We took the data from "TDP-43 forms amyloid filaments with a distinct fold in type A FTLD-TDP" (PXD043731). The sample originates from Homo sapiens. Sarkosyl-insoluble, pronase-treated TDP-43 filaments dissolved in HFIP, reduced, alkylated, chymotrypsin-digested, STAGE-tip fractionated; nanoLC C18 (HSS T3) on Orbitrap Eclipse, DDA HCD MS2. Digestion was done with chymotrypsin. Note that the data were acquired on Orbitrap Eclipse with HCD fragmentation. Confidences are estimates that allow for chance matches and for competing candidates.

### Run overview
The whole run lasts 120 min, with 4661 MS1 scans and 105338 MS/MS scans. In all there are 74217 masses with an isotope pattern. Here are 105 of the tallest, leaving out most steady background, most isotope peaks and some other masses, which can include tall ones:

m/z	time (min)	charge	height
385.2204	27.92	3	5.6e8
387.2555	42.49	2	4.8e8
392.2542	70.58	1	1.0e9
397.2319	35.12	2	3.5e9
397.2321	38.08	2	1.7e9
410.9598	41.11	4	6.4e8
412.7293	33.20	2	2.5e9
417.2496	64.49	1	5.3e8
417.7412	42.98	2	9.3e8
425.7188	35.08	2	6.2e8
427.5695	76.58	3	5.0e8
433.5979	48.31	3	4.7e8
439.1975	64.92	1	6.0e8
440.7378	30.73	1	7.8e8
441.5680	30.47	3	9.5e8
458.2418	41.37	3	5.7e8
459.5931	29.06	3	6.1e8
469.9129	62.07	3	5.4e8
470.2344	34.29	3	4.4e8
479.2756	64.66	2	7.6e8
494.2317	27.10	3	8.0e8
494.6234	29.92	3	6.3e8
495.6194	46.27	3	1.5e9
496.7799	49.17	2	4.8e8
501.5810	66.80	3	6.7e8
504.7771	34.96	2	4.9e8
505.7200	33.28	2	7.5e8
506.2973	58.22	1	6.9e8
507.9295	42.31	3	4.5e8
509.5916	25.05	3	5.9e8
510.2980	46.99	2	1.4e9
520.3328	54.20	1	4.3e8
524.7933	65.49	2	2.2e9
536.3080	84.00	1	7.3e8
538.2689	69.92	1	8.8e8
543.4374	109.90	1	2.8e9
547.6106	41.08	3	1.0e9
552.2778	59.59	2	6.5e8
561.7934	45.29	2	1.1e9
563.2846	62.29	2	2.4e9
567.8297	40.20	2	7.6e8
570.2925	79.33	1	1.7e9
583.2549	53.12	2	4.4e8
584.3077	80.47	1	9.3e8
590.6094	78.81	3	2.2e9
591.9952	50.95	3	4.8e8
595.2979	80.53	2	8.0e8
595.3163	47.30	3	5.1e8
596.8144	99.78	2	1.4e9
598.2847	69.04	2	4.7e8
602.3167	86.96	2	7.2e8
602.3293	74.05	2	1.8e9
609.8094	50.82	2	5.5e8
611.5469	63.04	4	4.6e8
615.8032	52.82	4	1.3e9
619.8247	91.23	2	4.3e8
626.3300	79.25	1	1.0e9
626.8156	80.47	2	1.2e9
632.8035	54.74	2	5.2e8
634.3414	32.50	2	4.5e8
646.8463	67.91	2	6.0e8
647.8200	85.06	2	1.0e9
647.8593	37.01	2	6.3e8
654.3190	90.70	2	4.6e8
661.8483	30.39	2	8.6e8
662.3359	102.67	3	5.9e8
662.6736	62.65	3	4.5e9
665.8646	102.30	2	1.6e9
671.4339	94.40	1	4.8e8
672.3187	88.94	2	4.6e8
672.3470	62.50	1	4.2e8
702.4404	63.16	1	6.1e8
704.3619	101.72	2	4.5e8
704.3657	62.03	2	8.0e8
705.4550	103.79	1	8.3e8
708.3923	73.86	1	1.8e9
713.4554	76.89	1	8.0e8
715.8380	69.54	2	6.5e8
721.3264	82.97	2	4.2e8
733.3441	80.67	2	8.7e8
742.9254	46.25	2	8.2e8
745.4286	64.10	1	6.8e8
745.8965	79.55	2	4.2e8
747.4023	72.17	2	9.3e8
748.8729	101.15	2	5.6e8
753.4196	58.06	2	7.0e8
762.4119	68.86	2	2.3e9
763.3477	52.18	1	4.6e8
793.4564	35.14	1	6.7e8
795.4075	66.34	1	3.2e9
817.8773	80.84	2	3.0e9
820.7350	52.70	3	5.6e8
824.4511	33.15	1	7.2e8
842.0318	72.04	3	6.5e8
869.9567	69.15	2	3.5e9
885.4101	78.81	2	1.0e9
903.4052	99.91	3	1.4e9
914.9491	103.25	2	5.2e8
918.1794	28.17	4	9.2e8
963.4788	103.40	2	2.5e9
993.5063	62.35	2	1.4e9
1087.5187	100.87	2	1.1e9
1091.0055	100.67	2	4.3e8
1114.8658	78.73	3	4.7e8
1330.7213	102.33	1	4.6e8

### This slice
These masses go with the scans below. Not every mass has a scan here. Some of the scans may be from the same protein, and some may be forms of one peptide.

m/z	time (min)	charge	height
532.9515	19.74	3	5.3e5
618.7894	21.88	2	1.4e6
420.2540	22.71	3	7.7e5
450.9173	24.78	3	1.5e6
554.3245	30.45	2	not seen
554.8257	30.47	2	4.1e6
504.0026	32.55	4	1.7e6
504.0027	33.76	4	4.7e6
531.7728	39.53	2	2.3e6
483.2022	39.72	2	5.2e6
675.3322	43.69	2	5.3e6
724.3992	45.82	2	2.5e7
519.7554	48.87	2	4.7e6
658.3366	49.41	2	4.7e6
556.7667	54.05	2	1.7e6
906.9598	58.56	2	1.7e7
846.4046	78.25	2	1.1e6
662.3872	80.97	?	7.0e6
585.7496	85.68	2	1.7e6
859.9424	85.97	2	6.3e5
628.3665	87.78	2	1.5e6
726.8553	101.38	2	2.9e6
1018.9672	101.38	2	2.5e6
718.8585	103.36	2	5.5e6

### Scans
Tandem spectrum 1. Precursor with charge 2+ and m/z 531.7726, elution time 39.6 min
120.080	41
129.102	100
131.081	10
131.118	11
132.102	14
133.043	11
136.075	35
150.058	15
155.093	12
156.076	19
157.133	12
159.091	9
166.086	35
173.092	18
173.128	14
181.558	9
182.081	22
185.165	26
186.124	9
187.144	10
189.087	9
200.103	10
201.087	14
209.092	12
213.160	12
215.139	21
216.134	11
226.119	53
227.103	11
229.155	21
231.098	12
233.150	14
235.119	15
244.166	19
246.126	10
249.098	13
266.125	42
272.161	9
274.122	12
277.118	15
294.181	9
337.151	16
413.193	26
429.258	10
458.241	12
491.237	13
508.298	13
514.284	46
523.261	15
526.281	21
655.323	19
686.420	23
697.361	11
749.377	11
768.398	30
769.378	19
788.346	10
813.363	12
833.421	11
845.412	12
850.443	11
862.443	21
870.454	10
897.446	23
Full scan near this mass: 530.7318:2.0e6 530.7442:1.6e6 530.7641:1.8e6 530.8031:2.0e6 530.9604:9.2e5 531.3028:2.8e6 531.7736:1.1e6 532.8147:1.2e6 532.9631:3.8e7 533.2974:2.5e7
Suggested sequence: HQFIENKF
Certainty: 0.99
From: Ras-related protein Rab-4B (RAB4B, P61018)
Ions assigned: 166.086 -> y(1) | 294.181 -> y(2) | 266.125 -> b(2) | 413.193 -> b(3) | 526.281 -> b(4) | 655.323 -> b(5) | 897.446 -> b(7) | 249.098 -> b(2)-NH3 | 523.261 -> precursor-NH3++ | 120.080 -> immonium F

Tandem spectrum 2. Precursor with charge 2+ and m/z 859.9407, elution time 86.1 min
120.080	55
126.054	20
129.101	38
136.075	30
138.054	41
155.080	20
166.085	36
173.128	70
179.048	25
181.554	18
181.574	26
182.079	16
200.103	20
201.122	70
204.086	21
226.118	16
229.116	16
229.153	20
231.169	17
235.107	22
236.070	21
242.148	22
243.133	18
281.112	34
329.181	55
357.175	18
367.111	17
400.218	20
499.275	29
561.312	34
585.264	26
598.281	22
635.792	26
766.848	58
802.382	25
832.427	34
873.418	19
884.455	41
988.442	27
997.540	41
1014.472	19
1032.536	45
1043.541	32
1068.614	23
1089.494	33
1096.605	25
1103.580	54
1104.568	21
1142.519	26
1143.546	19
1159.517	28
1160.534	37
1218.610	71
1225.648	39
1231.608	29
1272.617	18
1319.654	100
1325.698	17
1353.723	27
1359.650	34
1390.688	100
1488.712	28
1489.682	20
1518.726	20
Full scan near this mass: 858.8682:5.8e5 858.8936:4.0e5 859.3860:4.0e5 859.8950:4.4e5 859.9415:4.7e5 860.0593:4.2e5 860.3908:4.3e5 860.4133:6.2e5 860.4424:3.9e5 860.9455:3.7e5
Suggested sequence: SLQATDASLRGMQEVL
Certainty: 0.99
From: Tetratricopeptide repeat protein 7B (TTC7B, Q86TV6)
Ions assigned: 231.169 -> y(2) | 832.427 -> y(7) | 1032.536 -> y(9) | 1103.580 -> y(10) | 1218.610 -> y(11) | 1319.654 -> y(12) | 1390.688 -> y(13) | 201.122 -> b(2) | 329.181 -> b(3) | 400.218 -> b(4) | 1043.541 -> b(10) | 1231.608 -> b(12) | 1359.650 -> b(13) | 1488.712 -> b(14) | 598.281 -> b(6)-H2O | 173.128 -> a(2) | 357.175 -> int(QEV)

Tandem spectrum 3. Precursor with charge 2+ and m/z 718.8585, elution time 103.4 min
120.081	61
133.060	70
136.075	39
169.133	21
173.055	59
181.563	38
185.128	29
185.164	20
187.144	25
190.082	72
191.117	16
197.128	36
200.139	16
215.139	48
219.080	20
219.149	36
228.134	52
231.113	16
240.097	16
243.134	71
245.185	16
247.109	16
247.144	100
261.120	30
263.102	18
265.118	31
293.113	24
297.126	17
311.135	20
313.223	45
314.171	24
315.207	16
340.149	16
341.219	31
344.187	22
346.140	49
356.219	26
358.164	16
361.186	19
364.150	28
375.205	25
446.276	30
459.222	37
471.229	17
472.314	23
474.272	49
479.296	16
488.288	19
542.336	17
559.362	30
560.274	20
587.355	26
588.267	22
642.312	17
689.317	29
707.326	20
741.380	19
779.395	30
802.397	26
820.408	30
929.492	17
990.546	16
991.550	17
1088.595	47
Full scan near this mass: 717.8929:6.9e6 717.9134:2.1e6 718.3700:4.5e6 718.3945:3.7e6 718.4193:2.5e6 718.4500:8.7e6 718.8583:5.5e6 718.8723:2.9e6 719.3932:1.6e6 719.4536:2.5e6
Suggested sequence: EQAIEAVQAISMF
Certainty: 0.90
From: Myelin expression factor 2 (MYEF2, Q9P2K5)
Ions assigned: 297.126 -> y(2) | 642.312 -> b(6) | 741.380 -> b(7) | 240.097 -> b(2)-H2O | 311.135 -> b(3)-H2O | 120.081 -> immonium F

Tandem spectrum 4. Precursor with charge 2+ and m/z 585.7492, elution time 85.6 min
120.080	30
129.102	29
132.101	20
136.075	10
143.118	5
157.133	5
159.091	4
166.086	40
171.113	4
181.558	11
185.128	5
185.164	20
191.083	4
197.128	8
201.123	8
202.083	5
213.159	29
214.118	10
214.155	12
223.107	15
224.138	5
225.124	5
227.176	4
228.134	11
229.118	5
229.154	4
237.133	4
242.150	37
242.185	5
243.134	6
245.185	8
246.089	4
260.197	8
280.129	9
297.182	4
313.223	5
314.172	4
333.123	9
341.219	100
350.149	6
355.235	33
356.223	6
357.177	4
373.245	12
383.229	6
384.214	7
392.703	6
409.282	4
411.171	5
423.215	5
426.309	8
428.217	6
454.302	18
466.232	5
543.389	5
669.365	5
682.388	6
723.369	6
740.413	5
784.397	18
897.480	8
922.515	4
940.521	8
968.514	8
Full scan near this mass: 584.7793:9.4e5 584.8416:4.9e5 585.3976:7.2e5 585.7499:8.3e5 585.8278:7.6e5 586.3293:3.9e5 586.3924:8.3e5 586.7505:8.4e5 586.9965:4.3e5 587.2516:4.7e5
Suggested sequence: GGLEAMNSMGGF
Certainty: 0.99
From: Myelin expression factor 2 (MYEF2, Q9P2K5)
Ions assigned: 166.086 -> y(1) | 223.107 -> y(2) | 280.129 -> y(3) | 411.171 -> y(4) | 228.134 -> b(3) | 357.177 -> b(4) | 428.217 -> b(5) | 120.080 -> immonium F

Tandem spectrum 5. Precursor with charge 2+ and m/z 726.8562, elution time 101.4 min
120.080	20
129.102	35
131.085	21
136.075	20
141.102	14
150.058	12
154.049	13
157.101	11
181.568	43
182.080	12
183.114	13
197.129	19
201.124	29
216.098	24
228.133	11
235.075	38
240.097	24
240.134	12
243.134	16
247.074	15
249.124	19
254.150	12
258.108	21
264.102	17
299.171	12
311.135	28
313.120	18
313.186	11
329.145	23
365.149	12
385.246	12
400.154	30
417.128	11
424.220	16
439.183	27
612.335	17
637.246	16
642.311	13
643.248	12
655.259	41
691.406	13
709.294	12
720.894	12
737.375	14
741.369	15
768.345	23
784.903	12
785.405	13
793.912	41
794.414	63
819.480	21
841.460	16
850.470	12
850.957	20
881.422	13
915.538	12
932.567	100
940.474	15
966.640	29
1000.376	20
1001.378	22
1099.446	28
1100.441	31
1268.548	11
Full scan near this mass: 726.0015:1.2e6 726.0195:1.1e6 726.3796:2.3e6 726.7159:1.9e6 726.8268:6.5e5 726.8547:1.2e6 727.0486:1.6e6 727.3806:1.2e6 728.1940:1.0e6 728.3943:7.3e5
Against scan 3, this peptide measures about 16.00 Da heavier. Recurring here: scan 3's b(6) and b(7). Shifted by that mass: scan 3's y(2) to 313.120.
Suggested sequence: EQAIEAVQAISM[Oxidation]F
Certainty: 0.99
From: Myelin expression factor 2 (MYEF2, Q9P2K5)
Ions assigned: 313.120 -> y(2) | 400.154 -> y(3) | 258.108 -> b(2) | 329.145 -> b(3) | 642.311 -> b(6) | 741.369 -> b(7) | 940.474 -> b(9) | 249.124 -> y(2)-CH4SO | 240.097 -> b(2)-H2O | 311.135 -> b(3)-H2O | 424.220 -> b(4)-H2O | 120.080 -> immonium F

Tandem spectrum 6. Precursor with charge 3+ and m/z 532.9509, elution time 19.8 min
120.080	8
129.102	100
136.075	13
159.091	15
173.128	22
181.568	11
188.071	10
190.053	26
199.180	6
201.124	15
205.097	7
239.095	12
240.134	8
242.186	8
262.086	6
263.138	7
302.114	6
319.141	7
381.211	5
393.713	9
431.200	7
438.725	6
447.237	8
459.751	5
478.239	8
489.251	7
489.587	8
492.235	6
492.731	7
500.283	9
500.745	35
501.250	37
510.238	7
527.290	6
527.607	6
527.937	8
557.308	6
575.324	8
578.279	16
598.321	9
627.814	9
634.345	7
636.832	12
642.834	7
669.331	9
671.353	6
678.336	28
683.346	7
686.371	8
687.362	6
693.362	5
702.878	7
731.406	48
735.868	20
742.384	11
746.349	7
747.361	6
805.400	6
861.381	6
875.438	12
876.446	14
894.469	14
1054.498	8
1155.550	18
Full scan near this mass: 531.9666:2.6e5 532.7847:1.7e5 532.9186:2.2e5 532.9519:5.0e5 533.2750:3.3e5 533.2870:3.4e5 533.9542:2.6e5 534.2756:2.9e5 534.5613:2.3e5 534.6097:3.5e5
Suggested sequence: IKTVTC[Carbamidomethyl]YPERTTK
Certainty: 0.99
From: Sestrin-3 (SESN3, P58005)
Ions assigned: 634.345 -> y(5) | 731.406 -> y(6) | 894.469 -> y(7) | 1054.498 -> y(8) | 1155.550 -> y(9) | 578.279 -> y(9)++ | 627.814 -> y(10)++ | 678.336 -> y(11)++ | 742.384 -> y(12)++ | 242.186 -> b(2) | 129.102 -> y(1)-H2O | 669.331 -> y(11)-H2O++ | 136.075 -> immonium Y

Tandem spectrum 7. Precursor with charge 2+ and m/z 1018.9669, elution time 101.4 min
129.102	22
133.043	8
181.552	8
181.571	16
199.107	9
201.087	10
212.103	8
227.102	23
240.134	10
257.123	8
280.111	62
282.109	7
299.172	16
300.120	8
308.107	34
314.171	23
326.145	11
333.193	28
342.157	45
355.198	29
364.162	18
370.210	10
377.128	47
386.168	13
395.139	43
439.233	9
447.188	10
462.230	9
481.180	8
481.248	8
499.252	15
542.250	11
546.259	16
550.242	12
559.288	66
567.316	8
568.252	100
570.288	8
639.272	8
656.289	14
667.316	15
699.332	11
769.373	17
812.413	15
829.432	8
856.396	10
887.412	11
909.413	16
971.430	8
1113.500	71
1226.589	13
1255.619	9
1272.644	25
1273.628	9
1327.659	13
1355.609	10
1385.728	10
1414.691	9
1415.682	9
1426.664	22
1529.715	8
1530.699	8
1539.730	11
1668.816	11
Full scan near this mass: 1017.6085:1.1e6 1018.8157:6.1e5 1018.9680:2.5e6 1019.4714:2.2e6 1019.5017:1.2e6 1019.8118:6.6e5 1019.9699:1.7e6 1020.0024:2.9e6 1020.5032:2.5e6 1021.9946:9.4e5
Suggested sequence: C[Carbamidomethyl]FSIDSPDSLENIPEKW
Certainty: 0.99
From: Rho-related GTP-binding protein RhoC (RHOC, P08134) (or a close relative)
Ions assigned: 333.193 -> y(2) | 559.288 -> y(4) | 1327.659 -> y(11) | 1414.691 -> y(12) | 1529.715 -> y(13) | 308.107 -> b(2) | 395.139 -> b(3) | 699.332 -> y(12)-NH3++ | 377.128 -> b(3)-H2O | 133.043 -> a(1) | 280.111 -> a(2) | 282.109 -> int(DSP-H2O) | 300.120 -> int(DSP) | 355.198 -> int(PEK) | 542.250 -> int(PDSLE) | 656.289 -> int(PDSLEN)

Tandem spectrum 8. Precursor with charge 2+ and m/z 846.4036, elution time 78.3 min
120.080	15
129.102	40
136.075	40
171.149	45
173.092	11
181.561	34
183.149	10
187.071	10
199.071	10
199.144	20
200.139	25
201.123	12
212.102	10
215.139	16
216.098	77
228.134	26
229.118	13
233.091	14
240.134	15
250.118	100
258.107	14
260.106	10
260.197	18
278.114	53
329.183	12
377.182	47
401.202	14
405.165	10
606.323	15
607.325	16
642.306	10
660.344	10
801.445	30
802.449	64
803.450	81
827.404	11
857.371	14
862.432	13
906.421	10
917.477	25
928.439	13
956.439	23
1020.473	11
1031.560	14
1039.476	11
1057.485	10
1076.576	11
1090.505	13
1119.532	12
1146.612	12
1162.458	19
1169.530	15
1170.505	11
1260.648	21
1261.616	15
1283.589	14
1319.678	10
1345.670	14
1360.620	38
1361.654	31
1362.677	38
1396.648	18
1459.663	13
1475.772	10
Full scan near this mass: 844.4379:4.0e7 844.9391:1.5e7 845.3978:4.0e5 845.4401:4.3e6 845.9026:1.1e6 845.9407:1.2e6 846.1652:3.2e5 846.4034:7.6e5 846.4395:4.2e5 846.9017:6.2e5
Suggested sequence: unidentified

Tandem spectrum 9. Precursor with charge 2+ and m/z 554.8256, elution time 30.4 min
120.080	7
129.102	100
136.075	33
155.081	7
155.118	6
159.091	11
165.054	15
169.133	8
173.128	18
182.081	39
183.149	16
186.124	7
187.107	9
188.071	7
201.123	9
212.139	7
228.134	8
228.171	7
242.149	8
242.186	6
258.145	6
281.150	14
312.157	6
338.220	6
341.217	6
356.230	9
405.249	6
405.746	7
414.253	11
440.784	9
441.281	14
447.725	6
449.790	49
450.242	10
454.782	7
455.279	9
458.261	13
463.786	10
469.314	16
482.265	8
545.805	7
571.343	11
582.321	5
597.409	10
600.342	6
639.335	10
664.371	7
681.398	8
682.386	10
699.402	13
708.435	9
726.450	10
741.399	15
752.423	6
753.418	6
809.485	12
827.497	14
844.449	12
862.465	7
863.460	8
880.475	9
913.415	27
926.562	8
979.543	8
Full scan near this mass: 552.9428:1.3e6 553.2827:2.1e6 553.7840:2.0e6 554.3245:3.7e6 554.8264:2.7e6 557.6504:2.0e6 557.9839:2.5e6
Suggested sequence: KVQLKETVY with an M+1 precursor
Certainty: 0.99
From: SH2/SH3 adapter protein NCK1 (NCK1, P16333)
Ions assigned: 182.081 -> y(1) | 281.150 -> y(2) | 639.335 -> y(5) | 752.423 -> y(6) | 880.475 -> y(7) | 979.543 -> y(8) | 228.171 -> b(2) | 356.230 -> b(3) | 469.314 -> b(4) | 597.409 -> b(5) | 726.450 -> b(6) | 827.497 -> b(7) | 414.253 -> b(7)++ | 926.562 -> b(8) | 463.786 -> b(8)++ | 862.465 -> y(7)-H2O | 338.220 -> b(3)-H2O | 708.435 -> b(6)-H2O | 809.485 -> b(7)-H2O | 405.249 -> b(7)-H2O++ | 454.782 -> b(8)-H2O++ | 455.279 -> b(8)-NH3++ | 545.805 -> precursor-NH3++ | 341.217 -> int(VQL) | 458.261 -> int(KETV) | 136.075 -> immonium Y

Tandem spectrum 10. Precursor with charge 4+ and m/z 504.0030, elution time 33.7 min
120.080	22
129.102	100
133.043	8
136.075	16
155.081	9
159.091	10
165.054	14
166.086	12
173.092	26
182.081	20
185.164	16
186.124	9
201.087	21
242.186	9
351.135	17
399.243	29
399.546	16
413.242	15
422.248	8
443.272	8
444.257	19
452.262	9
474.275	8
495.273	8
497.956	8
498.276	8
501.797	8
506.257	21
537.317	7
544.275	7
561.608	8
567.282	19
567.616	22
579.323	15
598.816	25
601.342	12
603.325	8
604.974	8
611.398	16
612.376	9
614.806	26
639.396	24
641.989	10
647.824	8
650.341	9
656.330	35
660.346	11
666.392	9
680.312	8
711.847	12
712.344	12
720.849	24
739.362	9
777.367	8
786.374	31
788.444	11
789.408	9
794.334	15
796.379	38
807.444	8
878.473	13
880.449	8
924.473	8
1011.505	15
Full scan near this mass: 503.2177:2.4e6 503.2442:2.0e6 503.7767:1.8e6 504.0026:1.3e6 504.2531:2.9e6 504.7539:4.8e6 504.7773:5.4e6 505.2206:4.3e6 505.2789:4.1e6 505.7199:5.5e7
Suggested sequence: AEIKMEN[Deamidated]GKSKGC[Carbamidomethyl]GTVRF
Certainty: 0.99
From: Myelin expression factor 2 (MYEF2, Q9P2K5)
Ions assigned: 166.086 -> y(1) | 579.323 -> y(5) | 739.362 -> y(6) | 796.379 -> y(7) | 924.473 -> y(8) | 1011.505 -> y(9) | 506.257 -> y(9)++ | 598.816 -> y(11)++ | 399.546 -> y(11)+++ | 656.330 -> y(12)++ | 720.849 -> y(13)++ | 786.374 -> y(14)++ | 567.282 -> y(15)+++ | 604.974 -> y(16)+++ | 201.087 -> b(2) | 647.824 -> y(12)-NH3++ | 711.847 -> y(13)-H2O++ | 712.344 -> y(13)-NH3++ | 777.367 -> y(14)-H2O++ | 173.092 -> a(2) | 120.080 -> immonium F | 133.043 -> immonium C(cam) | 567.616 -> y(15)+++ isotope

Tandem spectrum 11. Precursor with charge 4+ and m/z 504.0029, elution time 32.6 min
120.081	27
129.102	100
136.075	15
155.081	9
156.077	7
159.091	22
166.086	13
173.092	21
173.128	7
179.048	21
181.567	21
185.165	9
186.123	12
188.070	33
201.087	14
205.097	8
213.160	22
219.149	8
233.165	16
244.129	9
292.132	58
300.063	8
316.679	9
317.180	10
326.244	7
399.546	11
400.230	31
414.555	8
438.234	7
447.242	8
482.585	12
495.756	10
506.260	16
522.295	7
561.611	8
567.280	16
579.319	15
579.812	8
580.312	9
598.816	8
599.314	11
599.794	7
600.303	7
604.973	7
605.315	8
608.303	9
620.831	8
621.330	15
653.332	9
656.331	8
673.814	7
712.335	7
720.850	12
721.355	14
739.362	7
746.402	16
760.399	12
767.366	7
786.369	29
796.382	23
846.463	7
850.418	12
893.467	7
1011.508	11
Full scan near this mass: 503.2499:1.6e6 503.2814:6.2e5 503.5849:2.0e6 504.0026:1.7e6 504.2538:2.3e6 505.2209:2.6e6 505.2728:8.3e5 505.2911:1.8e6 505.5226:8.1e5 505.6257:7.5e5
The same precursor as scan 10. Shared peaks include scan 10's y(9)++, y(11)++, y(11)+++, y(12)++, y(13)++, y(14)++, y(15)+++ and y(16)+++.
Suggested sequence: AEIKMEN[Deamidated]GKSKGC[Carbamidomethyl]GTVRF
Certainty: 0.98
From: Myelin expression factor 2 (MYEF2, Q9P2K5)
Ions assigned: 166.086 -> y(1) | 522.295 -> y(4) | 579.319 -> y(5) | 739.362 -> y(6) | 796.382 -> y(7) | 1011.508 -> y(9) | 506.260 -> y(9)++ | 598.816 -> y(11)++ | 399.546 -> y(11)+++ | 656.331 -> y(12)++ | 720.850 -> y(13)++ | 786.369 -> y(14)++ | 850.418 -> y(15)++ | 567.280 -> y(15)+++ | 604.973 -> y(16)+++ | 201.087 -> b(2) | 721.355 -> y(6)-H2O | 712.335 -> y(13)-NH3++ | 600.303 -> b(11)-H2O++ | 173.092 -> a(2) | 120.081 -> immonium F | 599.314 -> y(11)++ isotope

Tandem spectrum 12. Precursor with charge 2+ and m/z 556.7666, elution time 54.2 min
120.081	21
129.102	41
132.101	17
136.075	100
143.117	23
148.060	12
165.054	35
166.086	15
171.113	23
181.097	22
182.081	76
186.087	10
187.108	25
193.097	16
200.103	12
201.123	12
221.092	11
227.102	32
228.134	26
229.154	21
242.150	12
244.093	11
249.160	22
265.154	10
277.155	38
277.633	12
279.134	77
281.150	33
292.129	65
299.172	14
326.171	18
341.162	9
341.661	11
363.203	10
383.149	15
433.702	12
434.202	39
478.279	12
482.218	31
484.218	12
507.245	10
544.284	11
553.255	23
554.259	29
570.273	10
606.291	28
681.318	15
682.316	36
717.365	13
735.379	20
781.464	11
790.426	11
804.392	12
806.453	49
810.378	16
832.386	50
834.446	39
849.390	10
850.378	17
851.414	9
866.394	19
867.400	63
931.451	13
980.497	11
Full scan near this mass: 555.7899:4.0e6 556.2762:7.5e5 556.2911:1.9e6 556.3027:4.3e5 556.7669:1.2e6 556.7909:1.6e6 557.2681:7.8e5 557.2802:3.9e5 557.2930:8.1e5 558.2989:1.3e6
Suggested sequence: SKDQFPEVY
Certainty: 0.50
From: Rho-related GTP-binding protein RhoC (RHOC, P08134) (or a close relative), if the peptide is right
Ions assigned: 182.081 -> y(1) | 281.150 -> y(2) | 507.245 -> y(4) | 606.291 -> b(5) | 832.386 -> b(7) | 931.451 -> b(8) | 804.392 -> a(7) | 326.171 -> int(PEV) | 120.081 -> immonium F | 136.075 -> immonium Y

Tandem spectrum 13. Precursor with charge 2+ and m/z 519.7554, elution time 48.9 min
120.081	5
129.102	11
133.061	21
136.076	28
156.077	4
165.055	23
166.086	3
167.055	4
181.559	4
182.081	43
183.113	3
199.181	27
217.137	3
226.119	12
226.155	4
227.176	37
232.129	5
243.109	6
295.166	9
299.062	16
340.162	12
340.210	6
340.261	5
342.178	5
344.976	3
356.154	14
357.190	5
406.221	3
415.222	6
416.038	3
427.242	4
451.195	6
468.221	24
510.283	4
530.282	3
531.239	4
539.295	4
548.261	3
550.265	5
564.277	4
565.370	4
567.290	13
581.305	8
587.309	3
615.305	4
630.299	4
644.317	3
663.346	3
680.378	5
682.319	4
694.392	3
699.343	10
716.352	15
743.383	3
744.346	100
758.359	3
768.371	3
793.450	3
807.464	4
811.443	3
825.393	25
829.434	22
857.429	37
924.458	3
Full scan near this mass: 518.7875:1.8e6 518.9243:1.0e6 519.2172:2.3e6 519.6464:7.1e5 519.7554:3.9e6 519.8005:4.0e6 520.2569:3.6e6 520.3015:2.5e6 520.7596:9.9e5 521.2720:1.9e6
Suggested sequence: GGVGRMGELY
Certainty: 0.99
From: Myelin expression factor 2 (MYEF2, Q9P2K5)
Ions assigned: 182.081 -> y(1) | 295.166 -> y(2) | 768.371 -> y(6) | 825.393 -> y(7) | 924.458 -> y(8) | 427.242 -> b(5) | 615.305 -> b(7) | 744.346 -> b(8) | 857.429 -> b(9) | 587.309 -> a(7) | 716.352 -> a(8) | 829.434 -> a(9) | 136.076 -> immonium Y

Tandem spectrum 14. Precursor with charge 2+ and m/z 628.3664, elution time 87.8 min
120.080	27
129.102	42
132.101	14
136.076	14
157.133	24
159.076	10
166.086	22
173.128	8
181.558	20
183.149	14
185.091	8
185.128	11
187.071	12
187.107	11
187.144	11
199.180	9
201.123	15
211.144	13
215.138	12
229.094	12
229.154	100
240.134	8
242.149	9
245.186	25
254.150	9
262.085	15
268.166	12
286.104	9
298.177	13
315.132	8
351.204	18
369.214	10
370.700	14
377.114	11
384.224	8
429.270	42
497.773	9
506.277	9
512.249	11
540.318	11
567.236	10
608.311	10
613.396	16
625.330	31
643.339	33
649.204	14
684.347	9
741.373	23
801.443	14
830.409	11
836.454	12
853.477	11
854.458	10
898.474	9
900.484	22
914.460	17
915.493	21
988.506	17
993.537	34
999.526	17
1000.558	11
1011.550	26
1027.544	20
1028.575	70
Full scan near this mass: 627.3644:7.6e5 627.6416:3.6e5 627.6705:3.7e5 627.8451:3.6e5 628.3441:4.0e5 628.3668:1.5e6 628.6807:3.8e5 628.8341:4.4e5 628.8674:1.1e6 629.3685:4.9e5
Suggested sequence: DAQKSIPIGTIL
Certainty: 0.99
From: Solute carrier family 12 member 6 (SLC12A6, Q9UHW9)
Ions assigned: 132.101 -> y(1) | 245.186 -> y(2) | 613.396 -> y(6) | 187.071 -> b(2) | 315.132 -> b(3) | 643.339 -> b(6) | 370.700 -> b(7)++ | 853.477 -> b(8) | 1011.550 -> b(10) | 506.277 -> b(10)++ | 512.249 -> b(5)-H2O | 625.330 -> b(6)-H2O | 836.454 -> b(8)-NH3 | 993.537 -> b(10)-H2O | 159.076 -> a(2) | 268.166 -> int(PIG) | 298.177 -> int(SIP) | 369.214 -> int(PIGT)

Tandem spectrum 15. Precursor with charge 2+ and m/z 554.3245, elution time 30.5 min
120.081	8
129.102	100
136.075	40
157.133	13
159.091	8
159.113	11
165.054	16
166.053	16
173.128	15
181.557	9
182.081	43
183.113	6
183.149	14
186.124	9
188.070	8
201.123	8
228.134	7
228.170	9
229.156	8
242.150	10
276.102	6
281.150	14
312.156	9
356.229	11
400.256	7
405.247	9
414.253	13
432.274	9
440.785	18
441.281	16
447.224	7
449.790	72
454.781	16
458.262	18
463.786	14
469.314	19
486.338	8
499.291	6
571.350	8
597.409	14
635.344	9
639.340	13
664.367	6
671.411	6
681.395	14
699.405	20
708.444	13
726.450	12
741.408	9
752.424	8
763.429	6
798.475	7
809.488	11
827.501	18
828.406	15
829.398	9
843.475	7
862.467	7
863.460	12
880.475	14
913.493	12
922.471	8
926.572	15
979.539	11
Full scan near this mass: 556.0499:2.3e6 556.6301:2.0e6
Suggested sequence: KVQLKETVY
Certainty: 0.99
From: SH2/SH3 adapter protein NCK1 (NCK1, P16333)
Ions assigned: 182.081 -> y(1) | 281.150 -> y(2) | 639.340 -> y(5) | 752.424 -> y(6) | 880.475 -> y(7) | 979.539 -> y(8) | 228.170 -> b(2) | 356.229 -> b(3) | 469.314 -> b(4) | 597.409 -> b(5) | 726.450 -> b(6) | 827.501 -> b(7) | 414.253 -> b(7)++ | 926.572 -> b(8) | 463.786 -> b(8)++ | 862.467 -> y(7)-H2O | 863.460 -> y(7)-NH3 | 708.444 -> b(6)-H2O | 809.488 -> b(7)-H2O | 405.247 -> b(7)-H2O++ | 454.781 -> b(8)-H2O++ | 458.262 -> int(KETV) | 499.291 -> int(QLKE) | 136.075 -> immonium Y

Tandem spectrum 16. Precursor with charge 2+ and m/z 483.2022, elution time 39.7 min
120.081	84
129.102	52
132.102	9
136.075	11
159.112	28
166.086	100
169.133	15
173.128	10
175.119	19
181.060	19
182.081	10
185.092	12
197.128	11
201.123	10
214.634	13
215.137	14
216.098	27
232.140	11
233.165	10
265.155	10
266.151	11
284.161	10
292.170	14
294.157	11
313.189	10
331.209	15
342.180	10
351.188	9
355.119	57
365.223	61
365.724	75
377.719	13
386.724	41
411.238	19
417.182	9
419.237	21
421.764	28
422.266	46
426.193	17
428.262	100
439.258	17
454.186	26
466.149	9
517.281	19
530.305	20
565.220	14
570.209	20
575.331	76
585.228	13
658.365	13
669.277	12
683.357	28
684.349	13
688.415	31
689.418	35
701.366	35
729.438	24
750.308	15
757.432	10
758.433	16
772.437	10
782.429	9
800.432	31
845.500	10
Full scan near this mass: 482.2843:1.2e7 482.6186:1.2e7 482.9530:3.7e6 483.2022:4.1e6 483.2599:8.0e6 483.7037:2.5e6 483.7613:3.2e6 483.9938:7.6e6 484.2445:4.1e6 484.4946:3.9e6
Suggested sequence: SQC[Carbamidomethyl]GHVMF
Certainty: 0.90
From: Myelin expression factor 2 (MYEF2, Q9P2K5)
Ions assigned: 166.086 -> y(1) | 750.308 -> y(6) | 216.098 -> b(2) | 570.209 -> b(5) | 669.277 -> b(6) | 120.081 -> immonium F

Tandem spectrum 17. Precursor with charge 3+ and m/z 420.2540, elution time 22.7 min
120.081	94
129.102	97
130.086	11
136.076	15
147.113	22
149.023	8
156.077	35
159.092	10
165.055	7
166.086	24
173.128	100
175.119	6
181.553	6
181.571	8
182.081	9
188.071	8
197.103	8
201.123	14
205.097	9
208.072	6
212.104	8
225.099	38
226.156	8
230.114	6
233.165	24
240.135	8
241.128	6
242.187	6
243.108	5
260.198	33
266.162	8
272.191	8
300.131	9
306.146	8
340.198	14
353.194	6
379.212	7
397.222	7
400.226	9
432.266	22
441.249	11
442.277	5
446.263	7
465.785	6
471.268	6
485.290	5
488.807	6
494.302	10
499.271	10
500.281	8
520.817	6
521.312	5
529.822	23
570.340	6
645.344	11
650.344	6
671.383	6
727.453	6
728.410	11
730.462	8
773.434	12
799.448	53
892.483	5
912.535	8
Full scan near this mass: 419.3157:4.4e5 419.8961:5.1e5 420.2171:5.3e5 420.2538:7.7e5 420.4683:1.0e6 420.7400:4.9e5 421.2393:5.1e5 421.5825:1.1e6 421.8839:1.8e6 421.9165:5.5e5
Suggested sequence: SIAGTVKRADIK
Certainty: 0.99
From: Myelin expression factor 2 (MYEF2, Q9P2K5)
Ions assigned: 147.113 -> y(1) | 260.198 -> y(2) | 446.263 -> y(4) | 730.462 -> y(6) | 465.785 -> y(8)++ | 494.302 -> y(9)++ | 529.822 -> y(10)++ | 201.123 -> b(2) | 500.281 -> b(10)++ | 129.102 -> y(1)-H2O | 130.086 -> y(1)-NH3 | 242.187 -> y(2)-H2O | 485.290 -> y(9)-H2O++ | 520.817 -> y(10)-H2O++ | 521.312 -> y(10)-NH3++ | 173.128 -> a(2) | 212.104 -> int(AGT-H2O) | 230.114 -> int(AGT) | 471.268 -> int(KRAD)

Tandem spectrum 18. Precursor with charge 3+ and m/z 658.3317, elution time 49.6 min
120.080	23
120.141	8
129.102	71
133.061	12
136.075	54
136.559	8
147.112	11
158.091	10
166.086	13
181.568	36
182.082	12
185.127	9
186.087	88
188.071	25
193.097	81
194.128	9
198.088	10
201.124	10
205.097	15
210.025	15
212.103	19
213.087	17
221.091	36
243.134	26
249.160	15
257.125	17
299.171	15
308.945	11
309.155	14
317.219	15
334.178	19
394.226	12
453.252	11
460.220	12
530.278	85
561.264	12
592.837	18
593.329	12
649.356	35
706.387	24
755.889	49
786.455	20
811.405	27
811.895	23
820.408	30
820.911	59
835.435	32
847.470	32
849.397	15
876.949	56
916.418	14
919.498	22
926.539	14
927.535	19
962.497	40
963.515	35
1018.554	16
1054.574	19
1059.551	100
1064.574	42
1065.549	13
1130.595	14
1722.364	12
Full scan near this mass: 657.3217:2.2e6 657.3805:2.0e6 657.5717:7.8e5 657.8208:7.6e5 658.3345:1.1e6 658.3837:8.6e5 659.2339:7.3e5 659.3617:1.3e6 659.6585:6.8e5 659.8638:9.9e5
Suggested sequence: GYLEC[Carbamidomethyl]SAKTKEGVREVF
Certainty: 0.99
From: Rho-related GTP-binding protein RhoC (RHOC, P08134)
Ions assigned: 166.086 -> y(1) | 649.356 -> y(5) | 706.387 -> y(6) | 835.435 -> y(7) | 963.515 -> y(8) | 1064.574 -> y(9) | 755.889 -> y(13)++ | 820.408 -> y(14)++ | 876.949 -> y(15)++ | 221.091 -> b(2) | 334.178 -> b(3) | 811.405 -> y(14)-H2O++ | 811.895 -> y(14)-NH3++ | 561.264 -> b(10)-NH3++ | 193.097 -> a(2) | 120.080 -> immonium F | 136.075 -> immonium Y | 820.911 -> y(14)++ isotope

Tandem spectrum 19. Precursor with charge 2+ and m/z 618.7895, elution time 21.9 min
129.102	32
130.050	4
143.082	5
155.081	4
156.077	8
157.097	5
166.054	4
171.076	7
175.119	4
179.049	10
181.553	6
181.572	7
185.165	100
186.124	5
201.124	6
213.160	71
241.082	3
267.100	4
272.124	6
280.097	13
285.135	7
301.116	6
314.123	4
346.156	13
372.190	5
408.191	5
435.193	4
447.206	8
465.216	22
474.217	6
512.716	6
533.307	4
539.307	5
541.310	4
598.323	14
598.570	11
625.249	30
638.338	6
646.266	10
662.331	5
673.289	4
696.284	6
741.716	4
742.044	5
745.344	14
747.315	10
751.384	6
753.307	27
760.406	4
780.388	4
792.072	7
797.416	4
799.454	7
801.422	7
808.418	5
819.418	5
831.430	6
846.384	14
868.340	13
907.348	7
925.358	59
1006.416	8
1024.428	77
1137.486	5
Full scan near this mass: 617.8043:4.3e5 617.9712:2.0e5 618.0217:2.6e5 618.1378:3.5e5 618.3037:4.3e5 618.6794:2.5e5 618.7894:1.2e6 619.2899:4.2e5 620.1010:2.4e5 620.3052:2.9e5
Suggested sequence: VIVGDGAC[Carbamidomethyl]GKTC[Carbamidomethyl]
Certainty: 0.99
From: Rho-related GTP-binding protein RhoC (RHOC, P08134) (or a close relative)
Ions assigned: 179.049 -> y(1) | 280.097 -> y(2) | 408.191 -> y(3) | 465.216 -> y(4) | 625.249 -> y(5) | 696.284 -> y(6) | 753.307 -> y(7) | 868.340 -> y(8) | 925.358 -> y(9) | 1024.428 -> y(10) | 512.716 -> y(10)++ | 1137.486 -> y(11) | 213.160 -> b(2) | 541.310 -> b(6) | 447.206 -> y(4)-H2O | 907.348 -> y(9)-H2O | 1006.416 -> y(10)-H2O | 185.165 -> a(2) | 129.102 -> int(VG-CO) | 157.097 -> int(VG) | 186.124 -> int(GK) | 272.124 -> int(VGD) | 301.116 -> int(GDGA) | 346.156 -> int(C[Carbamidomethyl]GK)

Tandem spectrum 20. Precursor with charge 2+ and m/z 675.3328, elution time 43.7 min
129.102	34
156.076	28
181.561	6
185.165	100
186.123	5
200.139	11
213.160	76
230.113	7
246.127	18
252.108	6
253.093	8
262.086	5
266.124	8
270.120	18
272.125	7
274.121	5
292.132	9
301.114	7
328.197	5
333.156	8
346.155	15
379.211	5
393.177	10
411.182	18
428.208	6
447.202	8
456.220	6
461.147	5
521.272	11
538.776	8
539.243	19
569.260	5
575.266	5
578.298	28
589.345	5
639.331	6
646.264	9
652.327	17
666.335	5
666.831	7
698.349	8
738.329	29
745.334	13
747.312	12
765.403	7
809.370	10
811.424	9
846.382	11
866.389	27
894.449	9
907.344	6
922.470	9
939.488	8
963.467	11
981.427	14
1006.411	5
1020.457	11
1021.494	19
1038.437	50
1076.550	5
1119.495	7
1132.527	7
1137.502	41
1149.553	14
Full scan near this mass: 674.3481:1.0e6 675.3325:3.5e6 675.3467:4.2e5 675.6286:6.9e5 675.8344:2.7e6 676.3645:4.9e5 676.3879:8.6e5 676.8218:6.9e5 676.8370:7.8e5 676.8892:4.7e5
Against scan 19, this peptide measures about 113.09 Da heavier. Recurring here: scan 19's b(2). Shifted by that mass: that scan's y(1) to 292.132 (y(2) here), y(2) to 393.177 (y(3) here), y(3) to 521.272 (y(4) here), y(4) to 578.298 (y(5) here), y(5) to 738.329 (y(6) here).
Suggested sequence: VIVGDGAC[Carbamidomethyl]GKTC[Carbamidomethyl]L
Certainty: 0.99
From: Rho-related GTP-binding protein RhoC (RHOC, P08134) (or a close relative)
Ions assigned: 292.132 -> y(2) | 393.177 -> y(3) | 521.272 -> y(4) | 578.298 -> y(5) | 738.329 -> y(6) | 809.370 -> y(7) | 866.389 -> y(8) | 981.427 -> y(9) | 1038.437 -> y(10) | 1137.502 -> y(11) | 569.260 -> y(11)++ | 213.160 -> b(2) | 1119.495 -> y(11)-H2O | 939.488 -> b(10)-H2O | 185.165 -> a(2) | 666.335 -> precursor-H2O++ | 186.123 -> int(GK) | 262.086 -> int(TC[Carbamidomethyl]) | 272.125 -> int(VGD) | 301.114 -> int(GDGA) | 346.155 -> int(C[Carbamidomethyl]GK) | 447.202 -> int(C[Carbamidomethyl]GKT) | 666.831 -> precursor-H2O++ isotope
Another precursor seems to contribute: C[Carbamidomethyl]IHQILESVNH, charge 2, m/z 675.34; its peaks: 156.076 -> y(1) | 270.120 -> y(2) | 274.121 -> b(2) | 411.182 -> b(3) | 456.220 -> y(4) | 539.243 -> b(4) | 652.327 -> b(5) | 698.349 -> y(6) | 894.449 -> b(7) | 1076.550 -> y(9)

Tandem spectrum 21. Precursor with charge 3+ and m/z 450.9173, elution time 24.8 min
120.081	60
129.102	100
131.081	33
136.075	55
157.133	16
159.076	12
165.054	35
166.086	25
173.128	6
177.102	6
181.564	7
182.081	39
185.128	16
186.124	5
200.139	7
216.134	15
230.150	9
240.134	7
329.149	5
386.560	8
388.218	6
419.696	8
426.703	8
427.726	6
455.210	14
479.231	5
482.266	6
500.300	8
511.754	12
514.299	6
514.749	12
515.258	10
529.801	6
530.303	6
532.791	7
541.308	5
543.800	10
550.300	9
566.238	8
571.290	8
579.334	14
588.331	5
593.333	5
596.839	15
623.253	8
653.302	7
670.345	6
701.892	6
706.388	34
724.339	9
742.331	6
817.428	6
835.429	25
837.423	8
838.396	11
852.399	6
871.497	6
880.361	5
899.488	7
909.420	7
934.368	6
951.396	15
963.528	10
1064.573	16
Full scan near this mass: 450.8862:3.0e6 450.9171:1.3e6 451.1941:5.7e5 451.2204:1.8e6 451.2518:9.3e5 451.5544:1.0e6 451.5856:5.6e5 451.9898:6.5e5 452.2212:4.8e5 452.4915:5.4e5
Relative to scan 18, the neutral mass is about 622.24 Da lighter. Recurring here: scan 18's y(1), y(6), y(7), y(8) and y(9).
Suggested sequence: SAKTKEGVREVF
Certainty: 0.99
From: Rho-related GTP-binding protein RhoC (RHOC, P08134) (or a close relative)
Ions assigned: 166.086 -> y(1) | 550.300 -> y(4) | 706.388 -> y(6) | 835.429 -> y(7) | 963.528 -> y(8) | 482.266 -> y(8)++ | 1064.573 -> y(9) | 532.791 -> y(9)++ | 596.839 -> y(10)++ | 159.076 -> b(2) | 388.218 -> b(4) | 543.800 -> b(10)++ | 593.333 -> b(11)++ | 817.428 -> y(7)-H2O | 588.331 -> y(10)-NH3++ | 131.081 -> a(2) | 120.081 -> immonium F

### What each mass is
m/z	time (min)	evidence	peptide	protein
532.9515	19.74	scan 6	IKTVTC[Carbamidomethyl]YPERTTK	SESN3
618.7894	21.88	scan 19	VIVGDGAC[Carbamidomethyl]GKTC[Carbamidomethyl]	RHOC (or a close relative)
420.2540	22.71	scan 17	SIAGTVKRADIK	MYEF2
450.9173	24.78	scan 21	SAKTKEGVREVF	RHOC (or a close relative)
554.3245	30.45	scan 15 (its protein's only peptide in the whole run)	KVQLKETVY	NCK1 (rests on one peptide)
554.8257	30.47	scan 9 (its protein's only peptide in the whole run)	KVQLKETVY with an M+1 precursor	NCK1 (rests on one peptide)
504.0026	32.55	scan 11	AEIKMEN[Deamidated]GKSKGC[Carbamidomethyl]GTVRF	MYEF2
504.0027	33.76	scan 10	AEIKMEN[Deamidated]GKSKGC[Carbamidomethyl]GTVRF	MYEF2
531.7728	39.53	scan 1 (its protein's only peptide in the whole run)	HQFIENKF	RAB4B (rests on one peptide)
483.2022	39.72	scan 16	SQC[Carbamidomethyl]GHVMF	MYEF2
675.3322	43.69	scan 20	VIVGDGAC[Carbamidomethyl]GKTC[Carbamidomethyl]L	RHOC (or a close relative)
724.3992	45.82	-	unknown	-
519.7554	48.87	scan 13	GGVGRMGELY	MYEF2
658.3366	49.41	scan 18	GYLEC[Carbamidomethyl]SAKTKEGVREVF	RHOC
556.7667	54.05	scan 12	SKDQFPEVY (uncertain)	RHOC (or a close relative), if the peptide is right
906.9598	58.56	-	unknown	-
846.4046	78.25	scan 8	unknown	-
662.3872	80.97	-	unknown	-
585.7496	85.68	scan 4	GGLEAMNSMGGF	MYEF2
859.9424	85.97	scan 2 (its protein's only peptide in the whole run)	SLQATDASLRGMQEVL	TTC7B (rests on one peptide)
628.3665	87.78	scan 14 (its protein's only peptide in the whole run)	DAQKSIPIGTIL	SLC12A6 (rests on one peptide)
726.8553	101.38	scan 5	EQAIEAVQAISM[Oxidation]F	MYEF2
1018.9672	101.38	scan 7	C[Carbamidomethyl]FSIDSPDSLENIPEKW	RHOC (or a close relative)
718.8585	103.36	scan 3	EQAIEAVQAISMF	MYEF2

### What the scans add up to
- Scans 3, 4, 5, 10, 11, 13, 16 and 17: 6 peptides of Myelin expression factor 2 (MYEF2, Q9P2K5). These scans cover residues 254-265, 281-293, 384-405 and 544-569 of its 600 residues.
- Scans 7, 18, 19, 20 and 21: 5 peptides of Rho-related GTP-binding protein RhoC (RHOC, P08134). These scans cover residues 9-21, 83-99 and 155-171 of its 193 residues. 4 of the peptides could also come from a close relative. Scan 12 may belong here too.